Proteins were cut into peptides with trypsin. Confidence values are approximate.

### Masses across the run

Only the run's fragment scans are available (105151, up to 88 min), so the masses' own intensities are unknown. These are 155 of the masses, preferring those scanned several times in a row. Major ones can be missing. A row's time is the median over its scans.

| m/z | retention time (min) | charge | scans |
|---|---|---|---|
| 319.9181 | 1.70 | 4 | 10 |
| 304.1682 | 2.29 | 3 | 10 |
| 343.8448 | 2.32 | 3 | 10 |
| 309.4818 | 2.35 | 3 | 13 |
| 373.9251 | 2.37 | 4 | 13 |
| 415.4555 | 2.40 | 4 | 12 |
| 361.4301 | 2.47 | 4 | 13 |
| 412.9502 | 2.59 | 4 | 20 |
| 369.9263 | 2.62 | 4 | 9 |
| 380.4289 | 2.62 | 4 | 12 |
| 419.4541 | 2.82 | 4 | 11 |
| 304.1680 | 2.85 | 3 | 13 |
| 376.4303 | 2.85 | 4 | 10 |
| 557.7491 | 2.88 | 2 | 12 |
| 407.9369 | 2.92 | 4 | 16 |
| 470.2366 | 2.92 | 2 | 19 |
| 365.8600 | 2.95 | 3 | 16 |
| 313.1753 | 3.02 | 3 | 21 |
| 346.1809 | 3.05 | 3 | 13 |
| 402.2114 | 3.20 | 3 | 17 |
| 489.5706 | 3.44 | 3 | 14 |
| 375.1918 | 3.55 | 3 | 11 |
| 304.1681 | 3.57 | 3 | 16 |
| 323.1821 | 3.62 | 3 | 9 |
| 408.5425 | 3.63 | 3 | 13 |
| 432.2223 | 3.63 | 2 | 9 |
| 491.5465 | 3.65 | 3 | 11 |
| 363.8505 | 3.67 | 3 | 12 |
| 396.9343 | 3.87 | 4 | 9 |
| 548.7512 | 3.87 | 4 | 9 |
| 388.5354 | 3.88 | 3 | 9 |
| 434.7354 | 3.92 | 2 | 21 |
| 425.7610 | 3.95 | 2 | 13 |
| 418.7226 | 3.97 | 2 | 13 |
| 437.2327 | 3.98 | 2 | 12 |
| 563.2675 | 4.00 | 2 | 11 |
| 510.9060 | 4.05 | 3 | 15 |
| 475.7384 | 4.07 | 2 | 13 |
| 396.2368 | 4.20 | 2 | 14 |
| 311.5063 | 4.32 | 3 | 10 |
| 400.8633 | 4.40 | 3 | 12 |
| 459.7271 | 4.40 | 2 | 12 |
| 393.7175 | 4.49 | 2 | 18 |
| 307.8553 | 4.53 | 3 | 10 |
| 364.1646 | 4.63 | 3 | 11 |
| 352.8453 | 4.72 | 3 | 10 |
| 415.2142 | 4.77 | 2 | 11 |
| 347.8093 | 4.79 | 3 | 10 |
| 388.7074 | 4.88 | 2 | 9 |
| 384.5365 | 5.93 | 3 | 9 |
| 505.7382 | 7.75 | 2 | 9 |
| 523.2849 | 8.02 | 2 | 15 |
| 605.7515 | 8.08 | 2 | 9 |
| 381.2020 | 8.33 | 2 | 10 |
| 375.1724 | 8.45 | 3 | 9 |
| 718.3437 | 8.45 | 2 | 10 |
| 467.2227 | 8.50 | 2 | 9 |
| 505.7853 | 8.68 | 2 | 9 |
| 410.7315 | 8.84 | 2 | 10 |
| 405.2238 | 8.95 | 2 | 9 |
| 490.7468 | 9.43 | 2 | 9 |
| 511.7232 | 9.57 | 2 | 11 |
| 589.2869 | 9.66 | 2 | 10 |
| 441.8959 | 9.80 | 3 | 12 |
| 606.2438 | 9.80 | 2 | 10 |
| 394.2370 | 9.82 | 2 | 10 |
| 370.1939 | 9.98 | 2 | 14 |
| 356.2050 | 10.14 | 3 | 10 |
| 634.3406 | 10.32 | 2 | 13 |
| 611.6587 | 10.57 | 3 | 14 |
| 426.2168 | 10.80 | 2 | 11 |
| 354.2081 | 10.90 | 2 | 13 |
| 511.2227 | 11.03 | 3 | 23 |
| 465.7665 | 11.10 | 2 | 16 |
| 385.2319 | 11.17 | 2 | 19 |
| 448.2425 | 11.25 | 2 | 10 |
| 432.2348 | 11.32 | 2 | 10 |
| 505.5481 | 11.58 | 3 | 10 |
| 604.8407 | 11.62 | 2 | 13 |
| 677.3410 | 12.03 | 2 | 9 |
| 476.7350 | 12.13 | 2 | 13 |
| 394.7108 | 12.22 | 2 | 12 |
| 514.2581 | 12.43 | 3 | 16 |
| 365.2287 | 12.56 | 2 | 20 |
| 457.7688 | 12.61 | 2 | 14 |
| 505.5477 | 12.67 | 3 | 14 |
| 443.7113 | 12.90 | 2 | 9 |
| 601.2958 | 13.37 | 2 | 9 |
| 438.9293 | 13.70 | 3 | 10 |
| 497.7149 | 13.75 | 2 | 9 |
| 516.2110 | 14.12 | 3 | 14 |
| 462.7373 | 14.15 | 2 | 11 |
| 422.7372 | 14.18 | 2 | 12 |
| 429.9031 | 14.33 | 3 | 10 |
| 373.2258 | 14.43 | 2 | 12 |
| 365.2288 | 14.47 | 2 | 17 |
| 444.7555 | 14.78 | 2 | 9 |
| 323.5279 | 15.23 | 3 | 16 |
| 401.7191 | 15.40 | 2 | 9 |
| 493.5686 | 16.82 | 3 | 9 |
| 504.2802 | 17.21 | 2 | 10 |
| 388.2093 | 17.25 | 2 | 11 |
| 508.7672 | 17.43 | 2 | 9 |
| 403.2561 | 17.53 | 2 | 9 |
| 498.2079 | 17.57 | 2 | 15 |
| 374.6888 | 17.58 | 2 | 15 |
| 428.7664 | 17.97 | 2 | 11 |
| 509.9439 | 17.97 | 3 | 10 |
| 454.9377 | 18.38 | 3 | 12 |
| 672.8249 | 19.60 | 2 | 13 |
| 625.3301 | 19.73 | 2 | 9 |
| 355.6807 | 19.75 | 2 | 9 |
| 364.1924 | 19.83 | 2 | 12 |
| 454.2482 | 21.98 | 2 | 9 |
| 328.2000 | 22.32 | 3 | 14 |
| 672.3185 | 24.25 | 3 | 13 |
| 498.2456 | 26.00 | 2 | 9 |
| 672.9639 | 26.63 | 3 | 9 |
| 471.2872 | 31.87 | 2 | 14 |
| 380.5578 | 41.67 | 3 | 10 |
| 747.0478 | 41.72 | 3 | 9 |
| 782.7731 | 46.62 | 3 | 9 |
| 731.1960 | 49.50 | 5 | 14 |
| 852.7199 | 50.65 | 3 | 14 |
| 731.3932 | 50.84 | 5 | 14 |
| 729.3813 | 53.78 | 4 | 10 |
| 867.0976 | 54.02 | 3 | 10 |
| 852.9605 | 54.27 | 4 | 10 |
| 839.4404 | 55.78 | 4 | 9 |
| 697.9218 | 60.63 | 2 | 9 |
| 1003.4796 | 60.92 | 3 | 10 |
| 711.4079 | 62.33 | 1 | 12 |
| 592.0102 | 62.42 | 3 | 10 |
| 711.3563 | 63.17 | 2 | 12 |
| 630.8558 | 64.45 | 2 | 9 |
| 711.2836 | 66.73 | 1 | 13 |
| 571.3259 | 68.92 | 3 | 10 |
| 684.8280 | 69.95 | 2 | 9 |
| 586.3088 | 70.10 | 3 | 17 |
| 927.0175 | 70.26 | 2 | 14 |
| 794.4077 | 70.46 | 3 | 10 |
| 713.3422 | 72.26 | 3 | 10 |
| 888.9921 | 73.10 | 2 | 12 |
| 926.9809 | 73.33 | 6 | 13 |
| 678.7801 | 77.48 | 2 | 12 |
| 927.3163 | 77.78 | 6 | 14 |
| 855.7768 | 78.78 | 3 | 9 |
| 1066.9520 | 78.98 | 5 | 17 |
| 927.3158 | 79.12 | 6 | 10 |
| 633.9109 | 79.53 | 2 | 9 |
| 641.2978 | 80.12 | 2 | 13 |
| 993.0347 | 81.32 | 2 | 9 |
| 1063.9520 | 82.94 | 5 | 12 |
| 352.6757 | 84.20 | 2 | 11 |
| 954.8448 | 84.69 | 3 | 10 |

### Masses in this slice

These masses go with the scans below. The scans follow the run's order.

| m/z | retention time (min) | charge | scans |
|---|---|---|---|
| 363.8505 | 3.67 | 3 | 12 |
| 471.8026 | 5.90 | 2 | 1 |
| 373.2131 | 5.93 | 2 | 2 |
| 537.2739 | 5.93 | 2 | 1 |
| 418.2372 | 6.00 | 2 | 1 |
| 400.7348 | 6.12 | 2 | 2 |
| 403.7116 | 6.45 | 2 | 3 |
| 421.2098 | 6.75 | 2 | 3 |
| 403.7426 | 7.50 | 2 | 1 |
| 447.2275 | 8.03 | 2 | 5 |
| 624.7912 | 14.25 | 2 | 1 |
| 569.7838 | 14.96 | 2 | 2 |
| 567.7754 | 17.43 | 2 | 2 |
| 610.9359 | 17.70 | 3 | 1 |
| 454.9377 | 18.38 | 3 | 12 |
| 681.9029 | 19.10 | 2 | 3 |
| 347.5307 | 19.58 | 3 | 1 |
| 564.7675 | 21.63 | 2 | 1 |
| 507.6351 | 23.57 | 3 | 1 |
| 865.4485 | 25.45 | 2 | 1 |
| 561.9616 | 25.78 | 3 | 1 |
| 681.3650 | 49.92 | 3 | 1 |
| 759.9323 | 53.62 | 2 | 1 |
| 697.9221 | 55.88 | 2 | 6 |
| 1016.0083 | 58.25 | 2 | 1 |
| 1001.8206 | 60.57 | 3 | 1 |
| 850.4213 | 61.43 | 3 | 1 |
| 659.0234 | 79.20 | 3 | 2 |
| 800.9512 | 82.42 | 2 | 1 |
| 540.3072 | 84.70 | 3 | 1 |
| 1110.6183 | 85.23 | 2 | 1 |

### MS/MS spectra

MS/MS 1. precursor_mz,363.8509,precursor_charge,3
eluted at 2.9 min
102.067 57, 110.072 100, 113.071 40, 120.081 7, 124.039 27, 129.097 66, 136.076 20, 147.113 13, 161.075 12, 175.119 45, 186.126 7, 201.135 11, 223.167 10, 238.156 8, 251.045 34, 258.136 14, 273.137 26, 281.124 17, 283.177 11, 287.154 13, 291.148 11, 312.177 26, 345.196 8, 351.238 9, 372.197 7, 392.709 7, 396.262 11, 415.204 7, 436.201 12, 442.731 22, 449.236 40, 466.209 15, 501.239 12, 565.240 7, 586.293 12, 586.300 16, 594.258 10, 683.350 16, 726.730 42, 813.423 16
Assigned peaks: y1+ +R (175.119); y3+ +NM[+15.9949] (436.201); y4+ +E (565.240); b2+ +KG (186.126); b3+ +P (283.177); b4+ +L (396.262); y3-CH4SO+ (372.197); y4-CH4SO+ (501.239)
Peptide call: KGPLEENM[+15.9949]R
Match confidence: 90%

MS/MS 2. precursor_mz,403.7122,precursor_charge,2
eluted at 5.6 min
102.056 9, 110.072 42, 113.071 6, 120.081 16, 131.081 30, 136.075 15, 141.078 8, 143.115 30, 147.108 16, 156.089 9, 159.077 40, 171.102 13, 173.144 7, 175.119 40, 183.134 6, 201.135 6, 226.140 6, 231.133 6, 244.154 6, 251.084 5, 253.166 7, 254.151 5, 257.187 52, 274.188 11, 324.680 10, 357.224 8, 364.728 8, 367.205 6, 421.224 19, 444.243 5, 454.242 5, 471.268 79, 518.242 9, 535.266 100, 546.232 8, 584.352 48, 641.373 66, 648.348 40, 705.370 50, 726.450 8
Assigned peaks: y1+ +R (175.119); y2+ +V (274.188); y3+ +M[+15.9949] (421.224); y4+ +N (535.266); y5+ +L (648.348); y5++ (324.680); y6+ +G (705.370); b2+ +TG (159.077); y3-CH4SO+ (357.224); y4-CH4SO+ (471.268); y4-NH3+ (518.242); y5-CH4SO+ (584.352); y6-CH4SO+ (641.373); b3-H2O+ (254.151); a2+ (131.081)
Peptide call: TGLNM[+15.9949]VR
Match confidence: 99%

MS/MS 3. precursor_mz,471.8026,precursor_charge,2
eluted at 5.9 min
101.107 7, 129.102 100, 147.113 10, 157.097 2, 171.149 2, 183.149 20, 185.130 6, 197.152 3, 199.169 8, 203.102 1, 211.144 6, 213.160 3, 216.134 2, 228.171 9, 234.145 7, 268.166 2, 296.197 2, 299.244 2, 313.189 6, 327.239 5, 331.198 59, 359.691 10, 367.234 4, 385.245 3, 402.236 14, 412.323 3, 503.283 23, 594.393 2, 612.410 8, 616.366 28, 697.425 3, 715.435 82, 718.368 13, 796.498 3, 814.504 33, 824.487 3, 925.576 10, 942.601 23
Assigned peaks: y1+ +K (147.113); y2+ +S (234.145); y3+ +P (331.198); y4+ +A (402.236); y5+ +T (503.283); y6+ +I (616.366); y7+ +V (715.435); y8+ +V (814.504); b2+ +KV (228.171); b3+ +V (327.239); b6+ +ITA (612.410); b8+ +PS (796.498); y1-H2O+ (129.102); y2-H2O+ (216.134); y3-H2O+ (313.189); y7-H2O+ (697.425); b2-NH3+ (211.144); b6-H2O+ (594.393); a1+ (101.107); a3+ (299.244); prec+ (942.601); internal VI (213.160); internal VITA (385.245)
Peptide call: KVVITAPSK
Match confidence: 99%

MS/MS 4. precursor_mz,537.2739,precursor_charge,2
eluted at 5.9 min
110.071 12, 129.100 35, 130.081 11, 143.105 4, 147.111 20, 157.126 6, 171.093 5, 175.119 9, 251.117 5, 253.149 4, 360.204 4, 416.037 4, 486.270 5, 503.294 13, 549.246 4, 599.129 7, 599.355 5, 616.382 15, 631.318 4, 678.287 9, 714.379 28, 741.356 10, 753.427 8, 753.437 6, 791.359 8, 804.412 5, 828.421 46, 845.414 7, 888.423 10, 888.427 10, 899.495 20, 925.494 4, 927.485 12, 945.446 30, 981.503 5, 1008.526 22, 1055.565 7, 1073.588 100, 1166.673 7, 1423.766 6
Assigned peaks: y1+ +R (175.119); y4+ +ENM (549.246); y5+ +E (678.287); y7+ +PL (888.423); y8+ +G (945.446)
Peptide call: KGPLEENMR
Match confidence: 90%

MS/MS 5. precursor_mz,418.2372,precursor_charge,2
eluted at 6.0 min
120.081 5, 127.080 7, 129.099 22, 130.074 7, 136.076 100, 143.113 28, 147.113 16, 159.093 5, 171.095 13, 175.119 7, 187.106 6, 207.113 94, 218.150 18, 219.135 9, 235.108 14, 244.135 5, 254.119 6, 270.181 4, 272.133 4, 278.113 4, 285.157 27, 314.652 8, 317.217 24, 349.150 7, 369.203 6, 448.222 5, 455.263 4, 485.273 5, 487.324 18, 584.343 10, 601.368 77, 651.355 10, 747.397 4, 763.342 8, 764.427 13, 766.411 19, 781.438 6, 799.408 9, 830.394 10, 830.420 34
Assigned peaks: y1+ +K (147.113); y2+ +A (218.150); y3+ +V (317.217); y5+ +AV (487.324); y6+ +N (601.368); y7+ +Y (764.427); b2+ +AY (235.108); b3+ +N (349.150); y6-NH3+ (584.343); y7-NH3+ (747.397); a2+ (207.113); internal AVV (270.181); internal YN (278.113); internal NAV (285.157); internal YNAV (448.222); immonium Y (136.076)
Peptide call: AYNAVVAK
Match confidence: 99%

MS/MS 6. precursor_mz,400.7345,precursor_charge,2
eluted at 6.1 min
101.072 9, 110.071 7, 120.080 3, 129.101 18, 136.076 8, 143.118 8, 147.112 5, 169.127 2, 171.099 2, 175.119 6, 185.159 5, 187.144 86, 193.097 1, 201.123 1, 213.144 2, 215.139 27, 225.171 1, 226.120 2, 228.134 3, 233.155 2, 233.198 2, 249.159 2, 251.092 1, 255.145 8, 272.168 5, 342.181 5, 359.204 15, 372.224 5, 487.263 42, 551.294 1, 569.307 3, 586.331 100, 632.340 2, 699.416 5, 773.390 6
Assigned peaks: y1+ +R (175.119); y3+ +SP (359.204); y4+ +Q (487.263); y5+ +V (586.331); y6+ +L (699.416); b2+ +TL (215.139); y2-NH3+ (255.145); y3-NH3+ (342.181); y5-NH3+ (569.307); a2+ (187.144); internal VQ (228.134); immonium Q (101.072)
Peptide call: TLVQSPR
Match confidence: 99%

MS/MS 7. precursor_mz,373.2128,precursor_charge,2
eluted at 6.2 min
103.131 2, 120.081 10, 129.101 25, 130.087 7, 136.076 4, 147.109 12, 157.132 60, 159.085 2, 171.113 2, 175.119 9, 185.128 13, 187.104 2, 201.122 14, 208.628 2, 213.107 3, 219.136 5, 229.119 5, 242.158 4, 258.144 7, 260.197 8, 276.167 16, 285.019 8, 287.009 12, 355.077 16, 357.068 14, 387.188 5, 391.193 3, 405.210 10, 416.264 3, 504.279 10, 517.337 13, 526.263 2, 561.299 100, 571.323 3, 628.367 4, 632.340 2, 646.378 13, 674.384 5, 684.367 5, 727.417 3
Assigned peaks: y1+ +R (175.119); y2+ +T (276.167); y3+ +E (405.210); y4+ +V (504.279); y5+ +G (561.299); y6+ +L (674.384); b2+ +AL (185.128); a2+ (157.132); internal LG (171.113); internal VE-CO (201.122); internal VE (229.119); internal GVET (387.188)
Peptide call: ALGVETR
Match confidence: 99%

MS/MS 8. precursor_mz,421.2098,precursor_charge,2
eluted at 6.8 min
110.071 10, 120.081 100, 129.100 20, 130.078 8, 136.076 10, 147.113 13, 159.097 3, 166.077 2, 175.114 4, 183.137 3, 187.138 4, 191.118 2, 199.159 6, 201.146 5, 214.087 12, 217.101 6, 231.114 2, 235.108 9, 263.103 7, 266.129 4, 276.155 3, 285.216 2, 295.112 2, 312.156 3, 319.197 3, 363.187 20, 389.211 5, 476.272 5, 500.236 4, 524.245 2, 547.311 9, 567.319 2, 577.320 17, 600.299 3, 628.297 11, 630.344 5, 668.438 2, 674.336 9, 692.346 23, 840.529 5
Assigned peaks: y1+ +K (147.113); y2+ +E (276.155); y3+ +S (363.187); y4+ +L (476.272); b2+ +YA (235.108); immonium Y (136.076)
Peptide call: YAMLSEK
Match confidence: 90%

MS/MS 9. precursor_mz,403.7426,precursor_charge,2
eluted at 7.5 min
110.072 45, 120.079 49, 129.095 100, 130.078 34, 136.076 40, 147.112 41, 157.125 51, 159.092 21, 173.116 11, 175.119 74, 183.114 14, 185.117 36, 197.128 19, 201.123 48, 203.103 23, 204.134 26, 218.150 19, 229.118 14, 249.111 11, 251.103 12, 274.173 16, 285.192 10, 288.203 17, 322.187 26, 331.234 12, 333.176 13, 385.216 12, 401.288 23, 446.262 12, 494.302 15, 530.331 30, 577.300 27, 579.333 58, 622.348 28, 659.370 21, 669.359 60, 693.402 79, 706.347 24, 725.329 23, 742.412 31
Assigned peaks: y1+ +K (147.112); y2+ +A (218.150); y3+ +L (331.234); y4+ +Y (494.302); y5+ +Q (622.348); y6+ +A (693.402); y2-NH3+ (201.123); a3+ (285.192); immonium Y (136.076)
Peptide call: IAQYLAK
Match confidence: 95%

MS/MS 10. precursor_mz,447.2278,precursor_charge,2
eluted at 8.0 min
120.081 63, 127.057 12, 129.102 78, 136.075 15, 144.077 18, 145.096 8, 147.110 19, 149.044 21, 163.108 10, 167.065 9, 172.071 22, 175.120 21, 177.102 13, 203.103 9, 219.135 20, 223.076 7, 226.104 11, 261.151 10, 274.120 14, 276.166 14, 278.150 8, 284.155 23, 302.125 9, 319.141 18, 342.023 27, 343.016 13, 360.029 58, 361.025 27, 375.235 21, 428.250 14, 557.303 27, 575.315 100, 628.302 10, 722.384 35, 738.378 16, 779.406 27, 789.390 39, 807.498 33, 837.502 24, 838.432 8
Assigned peaks: y1+ +R (175.120); y2+ +T (276.166); y3+ +V (375.235); y5+ +EA (575.315); y6+ +F (722.384); y7+ +G (779.406); b2+ +NG (172.071); b3+ +F (319.141); y5-H2O+ (557.303); a2+ (144.077); immonium F (120.081)
Peptide call: NGFEAVTR
Match confidence: 99%

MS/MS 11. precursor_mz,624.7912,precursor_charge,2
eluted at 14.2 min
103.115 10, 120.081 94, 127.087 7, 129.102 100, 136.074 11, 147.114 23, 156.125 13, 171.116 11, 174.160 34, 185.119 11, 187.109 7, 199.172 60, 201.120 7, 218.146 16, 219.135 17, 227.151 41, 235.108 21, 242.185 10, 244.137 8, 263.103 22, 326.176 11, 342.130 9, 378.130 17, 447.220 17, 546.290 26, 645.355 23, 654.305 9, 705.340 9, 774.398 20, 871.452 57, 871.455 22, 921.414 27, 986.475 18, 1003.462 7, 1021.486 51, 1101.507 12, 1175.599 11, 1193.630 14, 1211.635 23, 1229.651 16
Assigned peaks: y1+ +K (147.114); y4+ +NDA (447.220); y5+ +V (546.290); y6+ +V (645.355); y7+ +E (774.398); y8+ +P (871.452); y9+ +D (986.475); y10+ +D (1101.507); b2+ +FD (263.103); b3+ +D (378.130); y1-H2O+ (129.102); y2-NH3+ (201.120); a2+ (235.108); internal DPE (342.130); immonium F (120.081)
Peptide call: FDDPEVVNDAK
Match confidence: 99%

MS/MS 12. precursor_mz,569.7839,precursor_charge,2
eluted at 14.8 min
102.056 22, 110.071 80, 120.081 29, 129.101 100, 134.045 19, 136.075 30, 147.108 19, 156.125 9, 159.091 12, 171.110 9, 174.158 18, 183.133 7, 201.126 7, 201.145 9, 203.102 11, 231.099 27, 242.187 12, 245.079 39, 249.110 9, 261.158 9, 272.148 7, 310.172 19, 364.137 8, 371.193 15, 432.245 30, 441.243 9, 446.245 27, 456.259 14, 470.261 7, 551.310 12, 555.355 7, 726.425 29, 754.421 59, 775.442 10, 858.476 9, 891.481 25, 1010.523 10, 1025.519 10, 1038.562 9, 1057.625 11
Assigned peaks: y1+ +D (134.045); y3+ +TE (364.137); b2+ +LK (242.187); b5+ +DVV (555.355); b7+ +GY (775.442); y2-H2O+ (245.079); b8-H2O+ (858.476); immonium E (102.056); immonium Y (136.075)
Peptide call: LKDVVGYTED
Match confidence: 75%
Other possibilities: another sequence or form (25%)

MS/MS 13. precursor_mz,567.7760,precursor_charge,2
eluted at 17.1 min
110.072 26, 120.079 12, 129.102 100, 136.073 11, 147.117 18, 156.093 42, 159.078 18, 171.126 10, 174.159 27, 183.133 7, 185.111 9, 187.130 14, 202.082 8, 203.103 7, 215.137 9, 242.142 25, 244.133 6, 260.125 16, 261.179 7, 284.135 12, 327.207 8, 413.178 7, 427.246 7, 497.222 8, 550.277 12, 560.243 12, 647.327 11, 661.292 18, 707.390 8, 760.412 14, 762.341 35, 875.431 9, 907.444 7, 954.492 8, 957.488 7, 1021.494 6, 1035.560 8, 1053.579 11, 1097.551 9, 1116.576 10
Assigned peaks: y3+ +GAH (284.135); y4+ +E (413.178); y5+ +F (560.243); y6+ +T (661.292); y7+ +T (762.341); y8+ +L (875.431); b2+ +TG (159.078); b3+ +T (260.125); immonium H (110.072); immonium F (120.079)
Peptide call: TGTLTTFEGAH
Match confidence: 99%

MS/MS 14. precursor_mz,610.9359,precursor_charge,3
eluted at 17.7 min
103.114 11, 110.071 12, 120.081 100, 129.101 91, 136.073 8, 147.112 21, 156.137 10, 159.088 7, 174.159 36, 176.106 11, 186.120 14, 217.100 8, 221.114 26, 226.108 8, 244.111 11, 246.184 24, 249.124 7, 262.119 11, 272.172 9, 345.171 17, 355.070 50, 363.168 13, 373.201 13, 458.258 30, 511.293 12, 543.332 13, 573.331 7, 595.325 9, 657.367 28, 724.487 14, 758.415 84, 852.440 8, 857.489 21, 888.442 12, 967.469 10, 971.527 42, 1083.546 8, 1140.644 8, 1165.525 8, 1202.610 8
Assigned peaks: y1+ +K (147.112); y2+ +V (246.184); y4+ +PD (458.258); y5+ +H (595.325); y7+ +AW (852.440); y8+ +D (967.469); b2+ +FN (262.119); y1-H2O+ (129.101); y10-NH3+ (1165.525); b2-H2O+ (244.111); a3+ (363.168); immonium H (110.071); immonium F (120.081)
Peptide call: FNEEENTDAWHPDVK
Match confidence: 99%
Apparently also in the isolation window: FTNVTNGITPR, charge 2, m/z 610.32; its peaks: b2+ (249.124); y2+ (272.172); y6+ (657.367); y7+ (758.415); y8+ (857.489); y9+ (971.527)

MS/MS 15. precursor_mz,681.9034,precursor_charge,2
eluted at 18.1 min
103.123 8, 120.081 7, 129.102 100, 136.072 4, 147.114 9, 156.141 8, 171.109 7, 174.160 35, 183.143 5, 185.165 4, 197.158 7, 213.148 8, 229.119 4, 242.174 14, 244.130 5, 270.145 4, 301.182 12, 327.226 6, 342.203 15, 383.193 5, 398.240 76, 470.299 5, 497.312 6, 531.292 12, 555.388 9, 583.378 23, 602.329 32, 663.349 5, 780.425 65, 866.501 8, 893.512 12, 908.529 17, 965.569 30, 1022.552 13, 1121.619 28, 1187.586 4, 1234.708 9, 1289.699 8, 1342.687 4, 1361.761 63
Assigned peaks: y1+ +K (147.114); y4+ +PPG (398.240); y5+ +V (497.312); y8+ +PGE (780.425); y9+ +I (893.512); y10+ +E (1022.552); y11+ +V (1121.619); y12+ +I (1234.708); b4+ (470.299); b5+ +I (583.378); b8+ +PGE (866.501); b9+ +V (965.569); y1-H2O+ (129.102); a5+ (555.388); internal VE (229.119); internal IVE (342.203); internal PGEV (383.193)
Peptide call: KIVEIPGEVPPGK
Match confidence: 99%

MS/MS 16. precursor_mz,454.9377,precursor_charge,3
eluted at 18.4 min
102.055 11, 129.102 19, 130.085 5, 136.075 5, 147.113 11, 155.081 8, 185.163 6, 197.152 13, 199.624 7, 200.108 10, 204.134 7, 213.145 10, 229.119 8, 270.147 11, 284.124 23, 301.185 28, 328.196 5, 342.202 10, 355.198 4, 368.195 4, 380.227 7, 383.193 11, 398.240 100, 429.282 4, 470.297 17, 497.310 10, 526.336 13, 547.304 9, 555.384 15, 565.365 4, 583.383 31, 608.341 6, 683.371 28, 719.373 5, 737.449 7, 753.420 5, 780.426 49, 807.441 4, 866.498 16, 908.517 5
The same neutral mass as scan 15, in a different charge state and at about the same time. Shared peaks include that scan's b4+, b5+, b8+, y1+, y4+, y5+ and y8+.
Assigned peaks: y1+ +K (147.113); y2+ +G (204.134); y3+ +P (301.185); y4+ +P (398.240); y4++ (199.624); y5+ +V (497.310); y7+ +GE (683.371); y8+ +P (780.426); b4+ (470.297); b5+ +I (583.383); b7+ +PG (737.449); b8+ +E (866.498); y1-H2O+ (129.102); y1-NH3+ (130.085); y4-H2O+ (380.227); y6-H2O+ (608.341); b5-H2O+ (565.365); a5+ (555.384); internal PG (155.081); internal VE (229.119); internal PGE (284.124); internal IVE (342.202); internal PGEV (383.193); immonium E (102.055)
Peptide call: KIVEIPGEVPPGK
Match confidence: 99%

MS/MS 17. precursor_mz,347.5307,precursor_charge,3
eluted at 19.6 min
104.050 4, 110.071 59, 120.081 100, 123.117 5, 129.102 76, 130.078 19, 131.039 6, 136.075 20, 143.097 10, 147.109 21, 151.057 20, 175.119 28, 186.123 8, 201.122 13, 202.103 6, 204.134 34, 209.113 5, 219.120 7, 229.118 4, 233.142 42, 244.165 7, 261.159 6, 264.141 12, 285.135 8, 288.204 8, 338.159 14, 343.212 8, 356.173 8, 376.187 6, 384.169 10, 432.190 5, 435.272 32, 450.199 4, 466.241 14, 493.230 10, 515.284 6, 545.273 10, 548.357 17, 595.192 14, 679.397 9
Assigned peaks: y1+ +R (175.119); y2+ +I (288.204); y3+ +F (435.272); y4+ +L (548.357); y5++ +H (343.212); b2+ +HF (285.135); b3+ +A (356.173); b4+ +H (493.230); b3-H2O+ (338.159); internal LF (261.159); immonium H (110.071); immonium F (120.081)
Peptide call: HFAHLFIR
Match confidence: 99%

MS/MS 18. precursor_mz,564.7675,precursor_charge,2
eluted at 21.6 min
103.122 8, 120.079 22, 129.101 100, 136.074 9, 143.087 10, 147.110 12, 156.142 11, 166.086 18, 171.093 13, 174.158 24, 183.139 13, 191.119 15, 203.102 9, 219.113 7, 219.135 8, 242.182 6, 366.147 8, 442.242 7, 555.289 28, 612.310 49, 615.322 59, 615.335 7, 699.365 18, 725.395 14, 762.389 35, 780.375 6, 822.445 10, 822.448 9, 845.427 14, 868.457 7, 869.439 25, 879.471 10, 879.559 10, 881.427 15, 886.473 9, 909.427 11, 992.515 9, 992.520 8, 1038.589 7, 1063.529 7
Assigned peaks: y5+ (615.322); y6+ +F (762.389); y7+ +M[+15.9949] (909.427); b2+ +AF (219.113); b3+ +M[+15.9949] (366.147); y7-CH4SO+ (845.427); a2+ (191.119); immonium F (120.079)
Peptide call: AFM[+15.9949]FPQSQR at M+1
Match confidence: 40%
Other possibilities: another sequence or form (60%)

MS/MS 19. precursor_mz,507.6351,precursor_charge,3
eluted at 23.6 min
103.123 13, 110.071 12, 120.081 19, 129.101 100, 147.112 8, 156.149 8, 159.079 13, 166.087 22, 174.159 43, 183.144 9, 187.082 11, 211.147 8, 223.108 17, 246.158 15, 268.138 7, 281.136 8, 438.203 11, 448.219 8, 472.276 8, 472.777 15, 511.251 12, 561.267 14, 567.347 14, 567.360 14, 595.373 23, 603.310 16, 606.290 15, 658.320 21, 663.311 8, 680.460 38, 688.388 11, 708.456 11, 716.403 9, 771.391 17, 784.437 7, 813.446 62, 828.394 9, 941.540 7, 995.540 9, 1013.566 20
Assigned peaks: y2+ +AR (246.158); y5+ +IED (603.310); y6+ +I (716.403); y7+ +P (813.446); b5+ (595.373); b6+ +I (708.456); y12-NH3++ (688.388); a6+ (680.460)
Peptide call: KRPNVIPIIEDAR
Match confidence: 90%

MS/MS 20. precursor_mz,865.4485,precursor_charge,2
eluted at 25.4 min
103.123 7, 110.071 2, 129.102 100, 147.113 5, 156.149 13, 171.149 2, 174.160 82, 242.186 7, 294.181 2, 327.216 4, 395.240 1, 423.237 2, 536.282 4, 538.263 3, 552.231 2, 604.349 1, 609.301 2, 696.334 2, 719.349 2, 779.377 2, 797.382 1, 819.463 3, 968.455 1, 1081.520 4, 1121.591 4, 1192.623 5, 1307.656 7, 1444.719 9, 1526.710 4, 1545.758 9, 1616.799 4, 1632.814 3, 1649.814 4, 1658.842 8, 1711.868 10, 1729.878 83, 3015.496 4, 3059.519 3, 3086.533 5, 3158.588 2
Assigned peaks: y1+ +K (147.113); y2+ +F (294.181); y4+ +NQ (536.282); y7+ +GLI (819.463); y10+ +STN (1121.591); y11+ +A (1192.623); y12+ +D (1307.656); y13+ +H (1444.719); y14+ +T (1545.758); y15+ +A (1616.799); b4+ (423.237); b5+ +D (538.263); b6+ +A (609.301); b7+ +S (696.334); b8+ +T (797.382); b10+ +NG (968.455); b11+ +L (1081.520); y1-H2O+ (129.102); b8-H2O+ (779.377); a4+ (395.240); prec+ (1729.878); immonium H (110.071)
Peptide call: IATHDASTNGLINQFK
Match confidence: 99%

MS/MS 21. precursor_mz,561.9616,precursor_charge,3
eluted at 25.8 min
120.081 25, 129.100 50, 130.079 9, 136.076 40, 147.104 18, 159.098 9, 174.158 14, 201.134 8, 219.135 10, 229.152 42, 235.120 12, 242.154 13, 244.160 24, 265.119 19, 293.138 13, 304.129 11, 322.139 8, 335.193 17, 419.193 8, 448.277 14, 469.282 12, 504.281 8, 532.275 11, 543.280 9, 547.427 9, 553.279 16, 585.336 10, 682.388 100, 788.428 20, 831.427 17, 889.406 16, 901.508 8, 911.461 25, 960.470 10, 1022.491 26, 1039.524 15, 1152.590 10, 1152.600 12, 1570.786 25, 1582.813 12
Assigned peaks: y3+ +TSK (335.193); y4+ +I (448.277); y5+ +H (585.336); y6+ +P (682.388); y8+ +ND (911.461); y9+ +Q (1039.524); y10+ +L (1152.600); y14+ (1570.786); b5+ (532.275); y9-NH3+ (1022.491); a5+ (504.281); internal SSF-H2O (304.129); internal SSF (322.139); internal PSSF (419.193); immonium F (120.081)
Peptide call: IPSSFLQNDPHITSK
Match confidence: 99%

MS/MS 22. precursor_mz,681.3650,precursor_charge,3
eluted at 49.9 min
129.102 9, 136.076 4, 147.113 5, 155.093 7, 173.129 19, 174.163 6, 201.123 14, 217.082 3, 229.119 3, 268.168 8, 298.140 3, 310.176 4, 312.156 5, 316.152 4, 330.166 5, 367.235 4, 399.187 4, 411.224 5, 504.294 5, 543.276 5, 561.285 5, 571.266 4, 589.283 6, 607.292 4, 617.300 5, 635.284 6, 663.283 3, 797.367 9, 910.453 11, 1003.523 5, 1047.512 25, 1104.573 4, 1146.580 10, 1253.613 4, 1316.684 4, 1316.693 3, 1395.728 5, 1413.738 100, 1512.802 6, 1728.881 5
Assigned peaks: y1+ +K (147.113); y2+ +Y (310.176); y3+ +T (411.224); y7+ (797.367); y7++ (399.187); y8+ +I (910.453); y9+ +H (1047.512); y10+ +V (1146.580); y12+ +GI (1316.684); y13+ +P (1413.738); y14+ +V (1512.802); y16+ +DT (1728.881); b2+ +LS (201.123); y1-H2O+ (129.102); y13-H2O+ (1395.728); a2+ (173.129); internal DT (217.082); internal LD (229.119); internal SLD-H2O (298.140); internal LDT-H2O (312.156); internal SLD (316.152); internal LDT (330.166); internal VPGI (367.235); internal PGIVH (504.294); immonium Y (136.076)
Peptide call: LSLDTVPGIVHIDAAETYK
Match confidence: 99%

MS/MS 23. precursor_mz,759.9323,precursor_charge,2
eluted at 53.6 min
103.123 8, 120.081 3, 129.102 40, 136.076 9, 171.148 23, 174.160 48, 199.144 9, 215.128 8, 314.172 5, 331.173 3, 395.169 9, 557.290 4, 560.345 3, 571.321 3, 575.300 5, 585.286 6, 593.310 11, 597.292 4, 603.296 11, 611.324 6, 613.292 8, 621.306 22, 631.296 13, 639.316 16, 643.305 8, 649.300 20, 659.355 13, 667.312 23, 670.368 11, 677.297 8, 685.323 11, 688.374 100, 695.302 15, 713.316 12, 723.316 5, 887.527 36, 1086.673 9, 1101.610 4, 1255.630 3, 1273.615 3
Assigned peaks: none
Peptide call: no confident match

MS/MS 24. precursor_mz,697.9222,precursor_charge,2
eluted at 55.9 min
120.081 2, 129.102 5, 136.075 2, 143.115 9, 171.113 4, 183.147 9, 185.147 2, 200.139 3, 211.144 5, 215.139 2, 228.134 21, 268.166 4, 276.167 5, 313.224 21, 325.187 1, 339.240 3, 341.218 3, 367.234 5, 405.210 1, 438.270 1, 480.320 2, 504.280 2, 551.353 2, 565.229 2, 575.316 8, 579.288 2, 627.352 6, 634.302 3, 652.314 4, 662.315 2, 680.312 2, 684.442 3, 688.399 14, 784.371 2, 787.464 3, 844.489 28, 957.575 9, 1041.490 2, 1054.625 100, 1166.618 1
Assigned peaks: y2+ +TR (276.167); y3+ +E (405.210); y4+ +V (504.280); y5+ +A (575.316); y6+ +I (688.399); y7+ +V (787.464); y8+ +G (844.489); y9+ +L (957.575); y10+ +P (1054.625); b2+ +LG (171.113); b3+ +G (228.134); b4+ +I (341.218); b5+ +P (438.270); b6+ +L (551.353); a3+ (200.139); a4+ (313.224); internal IP (211.144); internal GIP (268.166); internal GGIP (325.187); internal PLGV (367.234); internal PLGVI (480.320)
Peptide call: LGGIPLGVIAVETR
Match confidence: 99%

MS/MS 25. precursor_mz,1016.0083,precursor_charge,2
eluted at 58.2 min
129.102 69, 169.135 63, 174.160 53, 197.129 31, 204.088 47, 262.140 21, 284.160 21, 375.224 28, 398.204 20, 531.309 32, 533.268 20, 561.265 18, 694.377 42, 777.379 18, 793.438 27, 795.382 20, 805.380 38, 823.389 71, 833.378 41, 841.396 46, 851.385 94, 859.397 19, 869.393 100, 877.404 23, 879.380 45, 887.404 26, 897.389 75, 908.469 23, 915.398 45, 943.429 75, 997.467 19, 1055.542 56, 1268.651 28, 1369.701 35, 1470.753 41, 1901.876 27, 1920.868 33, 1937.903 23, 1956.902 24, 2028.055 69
Assigned peaks: y2+ +DK (262.140); y3+ +I (375.224); y5+ +GV (531.309); y6+ +Y (694.377); y7+ +V (793.438); y8+ +D (908.469); y9+ +F (1055.542); y11+ +NV (1268.651); y12+ +T (1369.701); y13+ +T (1470.753); b2+ +PV (197.129); b3+ +S (284.160); b4+ +N (398.204); b5+ +Y (561.265); b8+ +TTN (877.404); y1-H2O+ (129.102); b8-H2O+ (859.397); a2+ (169.135); a5+ (533.268)
Peptide call: PVSNYTTNVFDVYGVIDK
Match confidence: 99%

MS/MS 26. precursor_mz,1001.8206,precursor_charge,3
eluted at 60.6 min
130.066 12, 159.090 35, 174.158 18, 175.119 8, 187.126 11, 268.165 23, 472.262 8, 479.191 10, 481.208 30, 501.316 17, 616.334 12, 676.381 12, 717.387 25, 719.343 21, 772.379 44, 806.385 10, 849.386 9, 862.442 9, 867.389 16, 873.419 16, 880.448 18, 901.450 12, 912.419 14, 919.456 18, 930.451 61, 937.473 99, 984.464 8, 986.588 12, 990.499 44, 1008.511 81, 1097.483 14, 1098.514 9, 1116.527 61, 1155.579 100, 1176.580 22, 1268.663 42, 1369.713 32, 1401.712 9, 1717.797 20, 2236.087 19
Assigned peaks: y1+ +R (175.119); y4+ +NVI (501.316); y5+ +D (616.334); y6+ +T (717.387); y7+ +Y (880.448); y8+ +G (937.473); y9+ +A (1008.511); y10+ +F (1155.579); y11+ +L (1268.663); y12+ +T (1369.713); b7+ (719.343); b8+ +S (806.385); b9+ +L (919.456); b10+ +A (990.499); b11+ +W (1176.580); y7-H2O+ (862.442); b9-H2O+ (901.450); b17-H2O+ (1717.797); immonium W (159.090)
Peptide call: AQDPHAVSLAWSADGQTLFAGYTDNVIR
Match confidence: 99%

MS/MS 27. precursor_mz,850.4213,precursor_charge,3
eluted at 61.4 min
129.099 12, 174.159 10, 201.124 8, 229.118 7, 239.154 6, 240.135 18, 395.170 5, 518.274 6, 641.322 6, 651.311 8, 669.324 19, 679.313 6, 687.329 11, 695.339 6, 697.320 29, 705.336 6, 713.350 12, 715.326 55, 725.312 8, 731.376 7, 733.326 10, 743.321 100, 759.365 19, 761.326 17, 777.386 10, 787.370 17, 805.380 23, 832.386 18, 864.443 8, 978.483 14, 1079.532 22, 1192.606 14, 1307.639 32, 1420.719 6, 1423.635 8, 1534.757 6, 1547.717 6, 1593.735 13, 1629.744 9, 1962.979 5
Assigned peaks: y4+ (518.274); y7+ +FAQ (864.443); y8+ +N (978.483); y9+ +T (1079.532); y10+ +L (1192.606); y11+ +D (1307.639); y12+ +I (1420.719); y13+ +N (1534.757); y17+ (1962.979); y13-NH3++ (759.365); b3-H2O+ (240.135)
Peptide call: GTVESLEGLENIDLTNFAQSHFK
Match confidence: 90%

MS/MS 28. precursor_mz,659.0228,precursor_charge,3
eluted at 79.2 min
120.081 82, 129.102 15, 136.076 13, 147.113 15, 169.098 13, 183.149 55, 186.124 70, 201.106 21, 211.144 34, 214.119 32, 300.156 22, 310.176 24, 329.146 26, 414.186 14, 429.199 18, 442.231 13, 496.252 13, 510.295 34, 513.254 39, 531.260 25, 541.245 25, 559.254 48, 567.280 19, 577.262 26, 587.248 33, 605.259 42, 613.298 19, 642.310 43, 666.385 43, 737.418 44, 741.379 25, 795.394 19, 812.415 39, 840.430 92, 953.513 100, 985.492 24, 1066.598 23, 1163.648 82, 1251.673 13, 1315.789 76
Assigned peaks: y1+ +K (147.113); y2+ +Y (310.176); y4+ +TV (510.295); y6+ +GV (666.385); y7+ +A (737.418); y8+ +C (840.430); y9+ +L (953.513); y10+ +I (1066.598); y11+ +P (1163.648); b2+ +NV (214.119); b3+ +D (329.146); b4+ +L (442.231); b6+ +AE (642.310); b7+ +V (741.379); b8+ +A (812.415); y1-H2O+ (129.102); b8-NH3+ (795.394); a2+ (186.124); internal AP (169.098); internal PI-CO (183.149); internal PI (211.144); internal DLA (300.156); internal DLAE (429.199); immonium Y (136.076)
Peptide call: NVDLAEVAPILCAGVTVYK
Match confidence: 99%

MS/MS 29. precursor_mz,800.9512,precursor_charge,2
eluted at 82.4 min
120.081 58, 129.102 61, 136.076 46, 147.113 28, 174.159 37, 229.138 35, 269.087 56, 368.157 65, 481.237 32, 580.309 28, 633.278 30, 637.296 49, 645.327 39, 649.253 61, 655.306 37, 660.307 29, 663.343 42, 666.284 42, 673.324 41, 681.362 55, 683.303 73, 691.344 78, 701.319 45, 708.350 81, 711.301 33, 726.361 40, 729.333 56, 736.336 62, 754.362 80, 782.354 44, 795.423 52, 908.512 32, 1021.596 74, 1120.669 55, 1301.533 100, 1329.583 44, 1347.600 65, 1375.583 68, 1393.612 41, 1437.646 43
Assigned peaks: y1+ +K (147.113); y7+ (795.423); y8+ +L (908.512); y9+ +I (1021.596); y10+ +V (1120.669); b3+ +D[-18.0106]GN (269.087); b4+ +V (368.157); b5+ +L (481.237); b6+ +V (580.309); y1-H2O+ (129.102); immonium Y (136.076)
Peptide call: D[-18.0106]GNVLVILTDVYGIK
Match confidence: 85%
Other possibilities: another sequence or form (15%)

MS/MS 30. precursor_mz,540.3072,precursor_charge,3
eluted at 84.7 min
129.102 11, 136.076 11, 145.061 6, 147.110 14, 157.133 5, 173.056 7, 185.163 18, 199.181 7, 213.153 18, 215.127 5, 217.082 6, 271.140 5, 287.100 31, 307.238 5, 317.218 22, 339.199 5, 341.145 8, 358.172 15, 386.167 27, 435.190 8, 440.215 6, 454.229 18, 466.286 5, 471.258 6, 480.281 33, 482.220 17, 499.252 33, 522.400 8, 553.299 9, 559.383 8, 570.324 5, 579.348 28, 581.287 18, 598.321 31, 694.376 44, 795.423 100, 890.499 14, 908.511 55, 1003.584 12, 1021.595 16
Compared with scan 29, this peptide measures about 18.01 Da heavier. Shared peaks include that scan's y7+, y8+ and y9+. Moved by the same mass: that scan's b3+ to 287.100, b4+ to 386.167, b5+ to 499.252, b6+ to 598.321.
Assigned peaks: y3+ +GIK (317.218); y4+ +Y (480.281); y5+ +V (579.348); y6+ +D (694.376); y7+ +T (795.423); y8+ +L (908.511); y9+ +I (1021.595); b2+ +DG (173.056); b3+ +N (287.100); b4+ +V (386.167); b5+ +L (499.252); b6+ +V (598.321); y1-H2O+ (129.102); y8-H2O+ (890.499); y9-H2O+ (1003.584); b5-NH3+ (482.220); b6-NH3+ (581.287); a2+ (145.061); a4+ (358.172); a5+ (471.258); a6+ (570.324); internal TD (217.082); internal GNV (271.140); internal DVYG (435.190); immonium Y (136.076)
Peptide call: DGNVLVILTDVYGIK
Match confidence: 99%

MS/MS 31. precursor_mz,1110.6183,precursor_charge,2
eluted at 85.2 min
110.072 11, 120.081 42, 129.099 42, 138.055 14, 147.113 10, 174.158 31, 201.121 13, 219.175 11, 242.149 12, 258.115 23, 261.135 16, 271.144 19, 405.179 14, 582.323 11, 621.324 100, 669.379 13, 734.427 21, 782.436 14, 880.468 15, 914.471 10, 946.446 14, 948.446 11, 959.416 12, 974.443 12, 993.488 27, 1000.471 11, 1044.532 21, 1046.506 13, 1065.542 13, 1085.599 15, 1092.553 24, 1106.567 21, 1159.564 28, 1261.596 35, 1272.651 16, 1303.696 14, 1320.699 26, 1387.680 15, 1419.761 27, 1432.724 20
Assigned peaks: y1+ +K (147.113); y5+ (621.324); y9+ (993.488); y10+ +I (1106.567); y12+ +TI (1320.699); y13+ +V (1419.761); b3+ +GAL (242.149); b7-H2O+ (582.323); b9-H2O+ (782.436)
Peptide call: GALASSITVVTIISDAVPYVDK at M+1
Match confidence: 90%

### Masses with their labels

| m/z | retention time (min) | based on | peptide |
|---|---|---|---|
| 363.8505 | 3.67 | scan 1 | KGPLEENM[+15.9949]R |
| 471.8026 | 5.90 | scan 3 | KVVITAPSK |
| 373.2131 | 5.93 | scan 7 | ALGVETR |
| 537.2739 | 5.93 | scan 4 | KGPLEENMR |
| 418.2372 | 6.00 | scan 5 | AYNAVVAK |
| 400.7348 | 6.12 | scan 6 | TLVQSPR |
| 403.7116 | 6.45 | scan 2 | TGLNM[+15.9949]VR |
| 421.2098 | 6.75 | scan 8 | YAMLSEK |
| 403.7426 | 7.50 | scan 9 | IAQYLAK |
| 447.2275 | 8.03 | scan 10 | NGFEAVTR |
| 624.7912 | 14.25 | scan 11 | FDDPEVVNDAK |
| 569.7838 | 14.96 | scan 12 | LKDVVGYTED (uncertain) |
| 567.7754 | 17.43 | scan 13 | TGTLTTFEGAH |
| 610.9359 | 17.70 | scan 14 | FNEEENTDAWHPDVK |
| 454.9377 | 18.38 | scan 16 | KIVEIPGEVPPGK |
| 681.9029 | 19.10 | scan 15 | KIVEIPGEVPPGK |
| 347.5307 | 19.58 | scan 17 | HFAHLFIR |
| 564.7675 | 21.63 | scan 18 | AFM[+15.9949]FPQSQR at M+1 (only a guess) |
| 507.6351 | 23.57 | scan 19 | KRPNVIPIIEDAR |
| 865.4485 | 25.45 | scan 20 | IATHDASTNGLINQFK |
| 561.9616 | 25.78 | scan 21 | IPSSFLQNDPHITSK |
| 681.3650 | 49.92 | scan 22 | LSLDTVPGIVHIDAAETYK |
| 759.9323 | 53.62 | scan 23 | unknown |
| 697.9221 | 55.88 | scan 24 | LGGIPLGVIAVETR |
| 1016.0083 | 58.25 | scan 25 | PVSNYTTNVFDVYGVIDK |
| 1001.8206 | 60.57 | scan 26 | AQDPHAVSLAWSADGQTLFAGYTDNVIR |
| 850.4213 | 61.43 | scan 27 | GTVESLEGLENIDLTNFAQSHFK |
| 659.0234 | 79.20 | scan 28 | NVDLAEVAPILCAGVTVYK |
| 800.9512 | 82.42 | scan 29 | D[-18.0106]GNVLVILTDVYGIK |
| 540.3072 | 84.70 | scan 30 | DGNVLVILTDVYGIK |
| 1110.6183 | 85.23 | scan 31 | GALASSITVVTIISDAVPYVDK at M+1 |